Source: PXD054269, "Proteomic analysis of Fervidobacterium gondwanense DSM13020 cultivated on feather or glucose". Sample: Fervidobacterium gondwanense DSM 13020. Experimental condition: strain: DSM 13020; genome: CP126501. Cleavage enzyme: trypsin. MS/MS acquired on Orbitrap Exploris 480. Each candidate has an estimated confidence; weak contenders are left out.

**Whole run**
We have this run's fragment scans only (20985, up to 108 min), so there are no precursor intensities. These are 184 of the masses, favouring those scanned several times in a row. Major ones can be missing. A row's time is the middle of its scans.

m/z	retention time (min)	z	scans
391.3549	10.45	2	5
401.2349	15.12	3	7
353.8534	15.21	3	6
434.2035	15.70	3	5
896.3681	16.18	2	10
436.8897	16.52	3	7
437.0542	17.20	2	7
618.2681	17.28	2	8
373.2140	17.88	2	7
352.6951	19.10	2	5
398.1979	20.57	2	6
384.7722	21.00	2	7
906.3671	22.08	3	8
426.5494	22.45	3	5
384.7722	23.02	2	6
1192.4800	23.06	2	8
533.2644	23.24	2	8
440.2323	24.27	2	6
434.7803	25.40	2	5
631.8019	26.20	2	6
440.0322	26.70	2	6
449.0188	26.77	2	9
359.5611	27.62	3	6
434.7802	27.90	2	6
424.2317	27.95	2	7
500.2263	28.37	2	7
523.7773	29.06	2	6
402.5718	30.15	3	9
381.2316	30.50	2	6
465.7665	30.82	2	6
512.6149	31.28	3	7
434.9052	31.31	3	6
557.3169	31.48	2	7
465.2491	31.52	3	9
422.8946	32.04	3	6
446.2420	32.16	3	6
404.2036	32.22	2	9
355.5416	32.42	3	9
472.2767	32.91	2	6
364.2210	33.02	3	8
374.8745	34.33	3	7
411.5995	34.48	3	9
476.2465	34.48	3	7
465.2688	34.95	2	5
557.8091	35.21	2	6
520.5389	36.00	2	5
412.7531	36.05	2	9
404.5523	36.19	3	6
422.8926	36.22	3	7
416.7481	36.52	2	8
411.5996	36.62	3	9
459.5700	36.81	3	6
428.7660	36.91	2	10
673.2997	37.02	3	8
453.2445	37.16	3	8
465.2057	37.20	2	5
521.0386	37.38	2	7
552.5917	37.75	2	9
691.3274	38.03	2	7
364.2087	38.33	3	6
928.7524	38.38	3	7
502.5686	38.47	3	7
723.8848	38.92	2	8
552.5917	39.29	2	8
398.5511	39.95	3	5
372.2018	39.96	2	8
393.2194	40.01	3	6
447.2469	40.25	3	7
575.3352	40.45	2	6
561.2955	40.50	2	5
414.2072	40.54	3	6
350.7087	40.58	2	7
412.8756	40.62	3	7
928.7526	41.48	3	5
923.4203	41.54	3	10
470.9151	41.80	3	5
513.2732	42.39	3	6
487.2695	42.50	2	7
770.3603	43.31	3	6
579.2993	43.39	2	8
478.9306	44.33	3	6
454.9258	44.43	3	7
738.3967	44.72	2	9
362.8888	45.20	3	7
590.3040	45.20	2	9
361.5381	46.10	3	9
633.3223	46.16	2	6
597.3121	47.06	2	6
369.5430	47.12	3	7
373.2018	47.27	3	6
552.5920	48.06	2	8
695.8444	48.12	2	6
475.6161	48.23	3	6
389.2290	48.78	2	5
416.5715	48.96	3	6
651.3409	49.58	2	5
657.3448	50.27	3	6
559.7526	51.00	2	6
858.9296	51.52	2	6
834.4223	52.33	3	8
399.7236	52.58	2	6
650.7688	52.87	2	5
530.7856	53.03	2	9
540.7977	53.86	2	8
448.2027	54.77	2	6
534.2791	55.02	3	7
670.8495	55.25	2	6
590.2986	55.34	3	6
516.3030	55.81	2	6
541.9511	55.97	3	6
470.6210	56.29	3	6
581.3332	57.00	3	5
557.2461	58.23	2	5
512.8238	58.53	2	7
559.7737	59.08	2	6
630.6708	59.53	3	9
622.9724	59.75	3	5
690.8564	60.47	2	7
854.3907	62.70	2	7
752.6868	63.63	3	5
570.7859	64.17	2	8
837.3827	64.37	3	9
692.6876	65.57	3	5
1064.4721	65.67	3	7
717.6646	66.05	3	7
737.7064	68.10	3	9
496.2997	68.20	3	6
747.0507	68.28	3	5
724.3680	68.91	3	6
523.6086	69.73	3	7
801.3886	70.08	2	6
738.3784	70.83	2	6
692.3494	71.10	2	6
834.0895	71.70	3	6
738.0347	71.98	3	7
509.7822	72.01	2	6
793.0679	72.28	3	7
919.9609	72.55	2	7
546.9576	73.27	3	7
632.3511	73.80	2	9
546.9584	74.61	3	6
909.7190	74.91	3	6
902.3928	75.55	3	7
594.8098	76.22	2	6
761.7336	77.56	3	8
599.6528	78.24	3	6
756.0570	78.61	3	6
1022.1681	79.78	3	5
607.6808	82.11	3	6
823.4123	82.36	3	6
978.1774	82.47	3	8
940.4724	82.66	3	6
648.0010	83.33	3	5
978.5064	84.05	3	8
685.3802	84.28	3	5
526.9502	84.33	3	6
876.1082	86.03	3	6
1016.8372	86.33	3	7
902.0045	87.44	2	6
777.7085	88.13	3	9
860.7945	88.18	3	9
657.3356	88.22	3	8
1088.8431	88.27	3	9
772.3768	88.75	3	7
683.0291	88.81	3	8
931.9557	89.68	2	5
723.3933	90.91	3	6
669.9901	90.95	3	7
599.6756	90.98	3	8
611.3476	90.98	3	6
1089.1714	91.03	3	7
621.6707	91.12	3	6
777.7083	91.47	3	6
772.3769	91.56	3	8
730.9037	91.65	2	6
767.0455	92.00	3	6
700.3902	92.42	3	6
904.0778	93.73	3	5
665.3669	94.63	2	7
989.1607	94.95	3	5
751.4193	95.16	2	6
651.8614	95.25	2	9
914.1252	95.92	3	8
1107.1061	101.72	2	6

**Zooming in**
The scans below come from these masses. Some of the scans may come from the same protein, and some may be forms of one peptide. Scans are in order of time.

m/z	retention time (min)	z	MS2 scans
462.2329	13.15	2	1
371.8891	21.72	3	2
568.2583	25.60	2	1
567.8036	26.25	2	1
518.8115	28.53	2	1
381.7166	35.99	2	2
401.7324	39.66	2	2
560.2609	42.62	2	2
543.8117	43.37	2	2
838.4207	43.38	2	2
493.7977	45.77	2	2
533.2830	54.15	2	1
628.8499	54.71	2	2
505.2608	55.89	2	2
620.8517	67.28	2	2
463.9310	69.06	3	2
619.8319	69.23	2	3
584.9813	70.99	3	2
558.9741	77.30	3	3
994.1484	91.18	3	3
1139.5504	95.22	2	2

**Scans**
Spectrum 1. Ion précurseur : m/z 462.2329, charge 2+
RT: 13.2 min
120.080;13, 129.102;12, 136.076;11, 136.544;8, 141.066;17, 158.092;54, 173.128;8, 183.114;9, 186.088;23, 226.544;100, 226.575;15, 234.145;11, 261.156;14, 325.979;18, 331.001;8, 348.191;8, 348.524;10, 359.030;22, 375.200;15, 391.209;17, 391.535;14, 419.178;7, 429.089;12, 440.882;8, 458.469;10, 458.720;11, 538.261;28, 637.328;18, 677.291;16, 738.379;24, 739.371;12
Peak assignments: 129.102 [y1-18]; 136.076 [Imm-Y]; 158.092 [a2]; 186.088 [b2]; 261.156 [y2]; 375.200 [y3]; 538.261 [y4]; 637.328 [y5]; 738.379 [y6]
Hits:
1. NATVYNNK, confident

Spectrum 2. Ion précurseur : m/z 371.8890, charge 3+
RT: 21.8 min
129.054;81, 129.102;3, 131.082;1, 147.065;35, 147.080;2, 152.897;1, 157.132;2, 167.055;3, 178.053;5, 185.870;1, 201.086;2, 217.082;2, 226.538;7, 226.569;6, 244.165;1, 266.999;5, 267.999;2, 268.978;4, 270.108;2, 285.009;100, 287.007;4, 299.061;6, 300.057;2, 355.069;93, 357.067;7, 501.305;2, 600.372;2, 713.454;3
Peak assignments: 129.102 [y1-18]; 157.132 [a2]; 244.165 [y2]; 501.305 [y4]; 600.372 [y5]; 713.454 [y6]
Hits:
1. IASELVEKPK, probable

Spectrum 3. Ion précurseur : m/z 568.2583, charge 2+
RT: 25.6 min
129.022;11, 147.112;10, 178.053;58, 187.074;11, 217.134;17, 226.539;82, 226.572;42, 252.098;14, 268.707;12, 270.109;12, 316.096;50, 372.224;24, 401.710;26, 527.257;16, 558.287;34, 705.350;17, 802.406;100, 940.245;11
Peak assignments: 147.112 [y1]; 187.074 [b2]; 270.109 [b3-64]; 316.096 [b3-18]; 372.224 [y4]; 401.710 [y8^2]; 558.287 [y6]; 705.350 [y7]; 802.406 [y8]
Hits:
1. EGM(+15.99)PFGEGPAK, confident

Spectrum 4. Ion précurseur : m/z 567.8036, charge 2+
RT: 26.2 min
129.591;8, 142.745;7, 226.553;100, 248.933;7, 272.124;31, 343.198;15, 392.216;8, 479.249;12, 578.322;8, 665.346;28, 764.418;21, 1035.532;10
Peak assignments: 272.124 [b3]; 392.216 [y4]; 479.249 [y5]; 578.322 [y6]; 665.346 [y7]; 764.418 [y8]; 1035.532 [y11]
Hits:
1. VGDVVSVSGSTK, confident

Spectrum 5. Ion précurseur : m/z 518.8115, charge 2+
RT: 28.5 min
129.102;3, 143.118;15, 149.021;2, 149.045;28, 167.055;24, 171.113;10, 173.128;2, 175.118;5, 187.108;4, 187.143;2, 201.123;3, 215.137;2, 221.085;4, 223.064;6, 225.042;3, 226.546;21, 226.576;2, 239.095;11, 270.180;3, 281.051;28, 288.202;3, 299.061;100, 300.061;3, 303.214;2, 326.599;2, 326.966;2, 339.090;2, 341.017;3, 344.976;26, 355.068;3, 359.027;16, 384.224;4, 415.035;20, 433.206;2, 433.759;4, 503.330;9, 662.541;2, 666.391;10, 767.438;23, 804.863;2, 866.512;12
Peak assignments: 143.118 [a2]; 171.113 [b2]; 175.118 [y1]; 270.180 [b3]; 303.214 [y2]; 384.224 [y6^2]; 433.759 [y7^2]; 503.330 [y4]; 666.391 [y5]; 767.438 [y6]; 866.512 [y7]
Hits:
1. GIVTYSIKR, confident

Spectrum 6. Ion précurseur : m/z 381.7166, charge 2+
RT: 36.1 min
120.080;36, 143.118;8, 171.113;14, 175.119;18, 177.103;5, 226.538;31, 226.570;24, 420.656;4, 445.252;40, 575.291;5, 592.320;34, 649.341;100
Peak assignments: 120.080 [Imm-F]; 143.118 [a2]; 171.113 [b2]; 175.119 [y1]; 445.252 [y4]; 575.291 [y5-17]; 592.320 [y5]; 649.341 [y6]
Hits:
1. LGFGNVR, confident

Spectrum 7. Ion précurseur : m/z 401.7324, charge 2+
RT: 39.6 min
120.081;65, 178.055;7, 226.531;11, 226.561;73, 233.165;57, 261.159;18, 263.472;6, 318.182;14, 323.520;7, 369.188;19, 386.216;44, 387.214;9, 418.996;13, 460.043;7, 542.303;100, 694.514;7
Peak assignments: 120.081 [Imm-F]; 233.165 [a2]; 261.159 [b2]; 318.182 [b3]; 369.188 [y4-17]; 386.216 [y4]; 542.303 [y6]
Hits:
1. FIGVPGGR, probable

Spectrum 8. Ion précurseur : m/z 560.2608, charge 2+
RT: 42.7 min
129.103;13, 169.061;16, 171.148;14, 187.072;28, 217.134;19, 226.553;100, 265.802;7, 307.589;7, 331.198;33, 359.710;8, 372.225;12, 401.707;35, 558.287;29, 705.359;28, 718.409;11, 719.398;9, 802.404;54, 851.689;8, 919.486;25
Compared with scan 3, this peptide measures about 15.99 Da lighter. The peaks in common include that scan's b2, y4, y6, y7, y8 and y8^2.
Peak assignments: 129.103 [y1-18]; 169.061 [b2-18]; 187.072 [b2]; 372.225 [y4]; 401.707 [y8^2]; 558.287 [y6]; 705.359 [y7]; 802.404 [y8]
Hits:
1. EGMPFGEGPAK, confident

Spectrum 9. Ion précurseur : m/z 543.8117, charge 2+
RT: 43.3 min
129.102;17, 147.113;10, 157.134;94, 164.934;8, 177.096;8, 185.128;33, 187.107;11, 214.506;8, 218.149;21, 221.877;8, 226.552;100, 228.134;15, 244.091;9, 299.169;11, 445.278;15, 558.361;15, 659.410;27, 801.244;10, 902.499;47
Peak assignments: 129.102 [y1-18]; 147.113 [y1]; 157.134 [a2]; 185.128 [b2]; 218.149 [y2]; 228.134 [int. LN]; 244.091 [int. NE]; 299.169 [b3]; 445.278 [y4]; 558.361 [y5]; 659.410 [y6]; 902.499 [y8]
Hits:
1. ALNETLNIAK, confident

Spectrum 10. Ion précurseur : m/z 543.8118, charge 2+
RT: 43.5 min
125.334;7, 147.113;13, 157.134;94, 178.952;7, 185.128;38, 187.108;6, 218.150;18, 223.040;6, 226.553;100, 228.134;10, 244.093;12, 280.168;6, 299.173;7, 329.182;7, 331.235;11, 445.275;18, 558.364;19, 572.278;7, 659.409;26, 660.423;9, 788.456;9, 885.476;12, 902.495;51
The same precursor as scan 9 and at about the same time. Shared peaks include that scan's b2, b3, y1, y2, y4, y5, y6 and y8.
Peak assignments: 147.113 [y1]; 157.134 [a2]; 185.128 [b2]; 218.150 [y2]; 228.134 [int. LN]; 244.093 [int. NE]; 299.173 [b3]; 329.182 [int. TLN]; 331.235 [y3]; 445.275 [y4]; 558.364 [y5]; 659.409 [y6]; 788.456 [y7]; 885.476 [y8-17]; 902.495 [y8]
Hits:
1. ALNETLNIAK, confident

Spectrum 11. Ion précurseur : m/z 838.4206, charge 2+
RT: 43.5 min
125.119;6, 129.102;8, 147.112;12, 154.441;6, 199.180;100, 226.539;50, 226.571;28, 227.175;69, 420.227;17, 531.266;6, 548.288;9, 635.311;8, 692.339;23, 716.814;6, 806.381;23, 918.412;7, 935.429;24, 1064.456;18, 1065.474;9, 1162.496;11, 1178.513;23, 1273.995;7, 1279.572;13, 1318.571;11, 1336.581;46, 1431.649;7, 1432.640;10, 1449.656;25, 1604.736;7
Peak assignments: 129.102 [y1-18]; 147.112 [y1]; 199.180 [a2]; 227.175 [b2]; 420.227 [y3]; 531.266 [y4-17]; 548.288 [y4]; 635.311 [y5]; 692.339 [y6]; 716.814 [y13-17^2]; 806.381 [y7]; 918.412 [y8-17]; 935.429 [y8]; 1064.456 [y9]; 1178.513 [y10]; 1279.572 [y11]; 1318.571 [y12-18]; 1336.581 [y12]; 1431.649 [y13-18]; 1432.640 [y13-17]; 1449.656 [y13]
Hits:
1. IILGTNEENGSQC(+57.02)LK, confident

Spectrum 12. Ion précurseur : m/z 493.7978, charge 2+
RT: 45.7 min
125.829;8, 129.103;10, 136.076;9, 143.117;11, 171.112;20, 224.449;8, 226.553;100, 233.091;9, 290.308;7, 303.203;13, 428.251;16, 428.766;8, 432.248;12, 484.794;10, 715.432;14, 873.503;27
Peak assignments: 129.103 [y1-18]; 143.117 [a2]; 171.112 [b2]; 303.203 [y3]; 428.251 [y9-18^2]; 432.248 [y4]; 484.794 [prec-18^2]; 715.432 [y7]; 873.503 [y9]
Hits:
1. IGTGIIEGVK, confident

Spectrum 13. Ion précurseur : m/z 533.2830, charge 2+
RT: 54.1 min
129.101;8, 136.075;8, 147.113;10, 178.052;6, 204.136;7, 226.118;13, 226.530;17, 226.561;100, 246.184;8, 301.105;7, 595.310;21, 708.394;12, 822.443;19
Peak assignments: 129.101 [y1-18]; 136.075 [Imm-Y]; 147.113 [y1]; 226.118 [b3-18]; 246.184 [y2]; 595.310 [y5]; 708.394 [y6]; 822.443 [y7]
Hits:
1. GSVNIADYVK, confident

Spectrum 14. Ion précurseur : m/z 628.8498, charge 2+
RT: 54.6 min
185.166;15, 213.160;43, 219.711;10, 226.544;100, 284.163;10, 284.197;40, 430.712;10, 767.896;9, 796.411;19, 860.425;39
Peak assignments: 185.166 [a2]; 213.160 [b2]; 284.163 [int. PSV]; 284.197 [b3]; 430.712 [y8^2]; 860.425 [y8]
Hits:
1. VIAIPSVM(+15.99)GEPK, probable

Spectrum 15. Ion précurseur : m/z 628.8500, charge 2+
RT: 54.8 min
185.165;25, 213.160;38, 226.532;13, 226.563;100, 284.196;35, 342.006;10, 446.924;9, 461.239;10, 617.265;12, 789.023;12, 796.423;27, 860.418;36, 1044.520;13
The same precursor as scan 14 and at about the same time. Recurring here: that scan's b2, b3 and y8.
Peak assignments: 185.165 [a2]; 213.160 [b2]; 284.196 [b3]; 796.423 [y8-64]; 860.418 [y8]; 1044.520 [y10]
Hits:
1. VIAIPSVM(+15.99)GEPK, probable

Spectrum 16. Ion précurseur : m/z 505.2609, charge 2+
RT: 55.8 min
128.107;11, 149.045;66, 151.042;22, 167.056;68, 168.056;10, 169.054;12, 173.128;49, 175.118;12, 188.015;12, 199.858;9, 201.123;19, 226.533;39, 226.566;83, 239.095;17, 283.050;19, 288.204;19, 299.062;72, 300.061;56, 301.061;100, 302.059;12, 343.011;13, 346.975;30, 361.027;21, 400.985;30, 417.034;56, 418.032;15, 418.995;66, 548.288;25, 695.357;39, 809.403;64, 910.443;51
Peak assignments: 173.128 [a2]; 175.118 [y1]; 201.123 [b2]; 288.204 [y2]; 548.288 [y4]; 695.357 [y5]; 809.403 [y6]; 910.443 [y7]
Hits:
1. VTNFMELR, confident

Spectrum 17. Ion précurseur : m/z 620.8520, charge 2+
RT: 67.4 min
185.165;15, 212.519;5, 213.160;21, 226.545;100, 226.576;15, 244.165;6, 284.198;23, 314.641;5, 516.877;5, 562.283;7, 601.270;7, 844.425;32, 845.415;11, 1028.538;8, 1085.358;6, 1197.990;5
Compared with scan 14, this peptide measures about 16.00 Da lighter. The peaks in common include scan 14's b2 and b3. Moved by the same mass: scan 14's y8 to 844.425.
Peak assignments: 185.165 [a2]; 213.160 [b2]; 244.165 [y2]; 284.198 [b3]; 601.270 [int. PSVMGE]; 844.425 [y8]; 1028.538 [y10]
Hits:
1. VIAIPSVMGEPK, probable

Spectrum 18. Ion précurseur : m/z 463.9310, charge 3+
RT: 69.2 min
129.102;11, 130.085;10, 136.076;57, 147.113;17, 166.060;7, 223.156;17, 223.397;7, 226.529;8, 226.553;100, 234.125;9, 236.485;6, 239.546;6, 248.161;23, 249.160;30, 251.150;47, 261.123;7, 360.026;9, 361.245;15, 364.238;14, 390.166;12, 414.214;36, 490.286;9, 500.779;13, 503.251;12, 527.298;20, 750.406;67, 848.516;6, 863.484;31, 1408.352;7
Peak assignments: 129.102 [y1-18]; 130.085 [y1-17]; 136.076 [Imm-Y]; 147.113 [y1]; 223.156 [int. LH-28]; 248.161 [y2]; 249.160 [a2]; 251.150 [int. LH]; 261.123 [int. PY]; 361.245 [y3]; 390.166 [int. PYE]; 414.214 [int. YLH]; 490.286 [y4]; 500.779 [y8^2]; 503.251 [int. LPYE]; 527.298 [b4]; 750.406 [y6]; 863.484 [y7]
Hits:
1. LYLHLPYEITK, confident

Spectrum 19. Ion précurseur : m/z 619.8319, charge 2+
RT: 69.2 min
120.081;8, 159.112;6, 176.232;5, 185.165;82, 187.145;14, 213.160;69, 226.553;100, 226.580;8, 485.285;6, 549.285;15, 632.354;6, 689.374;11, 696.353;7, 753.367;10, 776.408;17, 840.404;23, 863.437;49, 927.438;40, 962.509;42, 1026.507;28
Peak assignments: 120.081 [Imm-F]; 185.165 [a2]; 213.160 [b2]; 485.285 [y5-64]; 549.285 [y5]; 632.354 [y6-64]; 689.374 [y7-64]; 696.353 [y6]; 753.367 [y7]; 776.408 [y8-64]; 840.404 [y8]; 863.437 [y9-64]; 927.438 [y9]; 962.509 [y10-64]; 1026.507 [y10]
Hits:
1. LVVSSGFGGM(+15.99)LR, confident

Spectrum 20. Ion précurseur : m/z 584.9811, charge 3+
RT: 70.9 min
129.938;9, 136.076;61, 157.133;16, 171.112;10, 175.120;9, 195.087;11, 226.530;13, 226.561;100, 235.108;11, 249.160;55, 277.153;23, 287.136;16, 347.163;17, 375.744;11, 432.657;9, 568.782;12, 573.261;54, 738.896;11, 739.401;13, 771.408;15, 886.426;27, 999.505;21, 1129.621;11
Peak assignments: 136.076 [Imm-Y]; 171.112 [int. AV]; 175.120 [y1]; 195.087 [int. GH]; 235.108 [int. YA]; 249.160 [a2]; 277.153 [b2]; 287.136 [y5^2]; 347.163 [y3]; 568.782 [y10^2]; 573.261 [y5]; 738.896 [y14^2]; 739.401 [y14^2 13C]; 771.408 [y7]; 886.426 [y8]; 999.505 [y9]
Hits:
1. LYAVLGHLDVVPEGDR, confident

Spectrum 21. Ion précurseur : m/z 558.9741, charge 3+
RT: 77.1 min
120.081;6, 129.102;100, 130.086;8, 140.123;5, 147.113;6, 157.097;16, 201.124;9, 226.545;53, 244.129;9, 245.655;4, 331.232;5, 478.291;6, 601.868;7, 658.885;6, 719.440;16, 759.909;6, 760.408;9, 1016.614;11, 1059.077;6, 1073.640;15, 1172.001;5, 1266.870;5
Peak assignments: 120.081 [Imm-F]; 129.102 [a2]; 130.086 [y1-17]; 147.113 [y1]; 157.097 [b2]; 201.124 [int. SI]; 244.129 [b3]; 331.232 [y3]; 658.885 [y13^2]; 719.440 [y7]; 759.909 [y15^2]; 760.408 [y15^2 13C]; 1016.614 [y10]; 1073.640 [y11]
Hits:
1. GVSDDKGPSIGALFALK, confident

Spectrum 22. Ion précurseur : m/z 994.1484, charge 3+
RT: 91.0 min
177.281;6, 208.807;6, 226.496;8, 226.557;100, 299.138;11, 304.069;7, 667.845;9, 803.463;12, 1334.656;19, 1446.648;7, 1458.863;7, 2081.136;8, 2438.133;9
Peak assignments: 299.138 [a2]; 667.845 [y12^2]; 803.463 [y7]; 1334.656 [y12]; 1446.648 [b12]
Hits:
1. YYFTKEPYPDAAVTPDGDFPLVFAEK, possible

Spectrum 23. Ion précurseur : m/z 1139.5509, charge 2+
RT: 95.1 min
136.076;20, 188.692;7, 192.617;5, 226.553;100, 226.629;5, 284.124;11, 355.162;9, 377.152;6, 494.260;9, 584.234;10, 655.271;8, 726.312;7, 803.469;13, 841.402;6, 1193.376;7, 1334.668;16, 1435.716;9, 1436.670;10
Peak assignments: 136.076 [Imm-Y]; 284.124 [int. PDA]; 355.162 [int. PDAA]; 494.260 [y4]; 584.234 [b5-18]; 655.271 [b6-18]; 726.312 [b7-18]; 803.469 [y7]; 1334.668 [y12]; 1435.716 [y13]
Hits:
1. EPYPDAAVTPDGDFPLVFAEK, possible

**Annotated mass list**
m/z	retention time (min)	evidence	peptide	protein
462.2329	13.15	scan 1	NATVYNNK	Multiple sugar transport system substrate-binding protein (A0A1M7RQG2)
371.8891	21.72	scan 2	IASELVEKPK	Succinyl-diaminopimelate desuccinylase (A0A1M7SL52)
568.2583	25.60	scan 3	EGM(+15.99)PFGEGPAK	Succinyl-diaminopimelate desuccinylase (A0A1M7SL52)
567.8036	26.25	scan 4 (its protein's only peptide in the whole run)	VGDVVSVSGSTK	Uncharacterized protein (A0A1M7RXT1) (rests on one peptide)
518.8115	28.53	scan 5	GIVTYSIKR	Succinyl-diaminopimelate desuccinylase (A0A1M7SL52)
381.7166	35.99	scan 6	LGFGNVR	FecR family protein (A0A1M7RVH0)
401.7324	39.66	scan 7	FIGVPGGR	Multiple sugar transport system substrate-binding protein (A0A1M7RQG2)
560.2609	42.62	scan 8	EGMPFGEGPAK	Succinyl-diaminopimelate desuccinylase (A0A1M7SL52)
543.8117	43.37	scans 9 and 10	ALNETLNIAK	Succinyl-diaminopimelate desuccinylase (A0A1M7SL52)
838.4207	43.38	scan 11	IILGTNEENGSQC(+57.02)LK	Succinyl-diaminopimelate desuccinylase (A0A1M7SL52)
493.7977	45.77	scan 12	IGTGIIEGVK	Multiple sugar transport system substrate-binding protein (A0A1M7RQG2)
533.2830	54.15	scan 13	GSVNIADYVK	Multiple sugar transport system substrate-binding protein (A0A1M7RQG2)
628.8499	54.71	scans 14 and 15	VIAIPSVM(+15.99)GEPK	Succinyl-diaminopimelate desuccinylase (A0A1M7SL52)
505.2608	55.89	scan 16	VTNFMELR	Outer membrane protein beta-barrel domain-containing protein (A0A1M7SCI7)
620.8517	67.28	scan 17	VIAIPSVMGEPK	Succinyl-diaminopimelate desuccinylase (A0A1M7SL52)
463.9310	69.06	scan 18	LYLHLPYEITK	FecR family protein (A0A1M7RVH0)
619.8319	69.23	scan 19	LVVSSGFGGM(+15.99)LR	Outer membrane protein beta-barrel domain-containing protein (A0A1M7SCI7)
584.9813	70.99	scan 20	LYAVLGHLDVVPEGDR	Succinyl-diaminopimelate desuccinylase (A0A1M7SL52)
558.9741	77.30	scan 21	GVSDDKGPSIGALFALK	Succinyl-diaminopimelate desuccinylase (A0A1M7SL52)
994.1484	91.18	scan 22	YYFTKEPYPDAAVTPDGDFPLVFAEK (uncertain)	Succinyl-diaminopimelate desuccinylase (A0A1M7SL52), if the peptide is right
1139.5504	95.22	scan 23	EPYPDAAVTPDGDFPLVFAEK (uncertain)	Succinyl-diaminopimelate desuccinylase (A0A1M7SL52), if the peptide is right

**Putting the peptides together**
- Scans 1, 7, 12 and 13: 4 peptides of Multiple sugar transport system substrate-binding protein (SAMN02745226_00012, A0A1M7RQG2). These scans cover residues 113-120, 273-280, 358-367 and 403-412 of its 434 residues.
- Scans 2, 3, 5, 8, 9, 10, 11, 14, 15, 17, 20 and 21: 8 peptides of Succinyl-diaminopimelate desuccinylase (SAMN02745226_01024, A0A1M7SL52). These scans cover residues 25-57, 81-96, 117-143, 148-162 and 189-197 of its 463 residues. Scans 22 and 23 may belong here too.
- Scans 6 and 18: 2 peptides of FecR family protein (SAMN02745226_00216, A0A1M7RVH0). These scans cover residues 458-475 of its 722 residues.
- Scans 16 and 19: 2 peptides of Outer membrane protein beta-barrel domain-containing protein (SAMN02745226_00742, A0A1M7SCI7). These scans cover residues 97-108 and 172-179 of its 223 residues.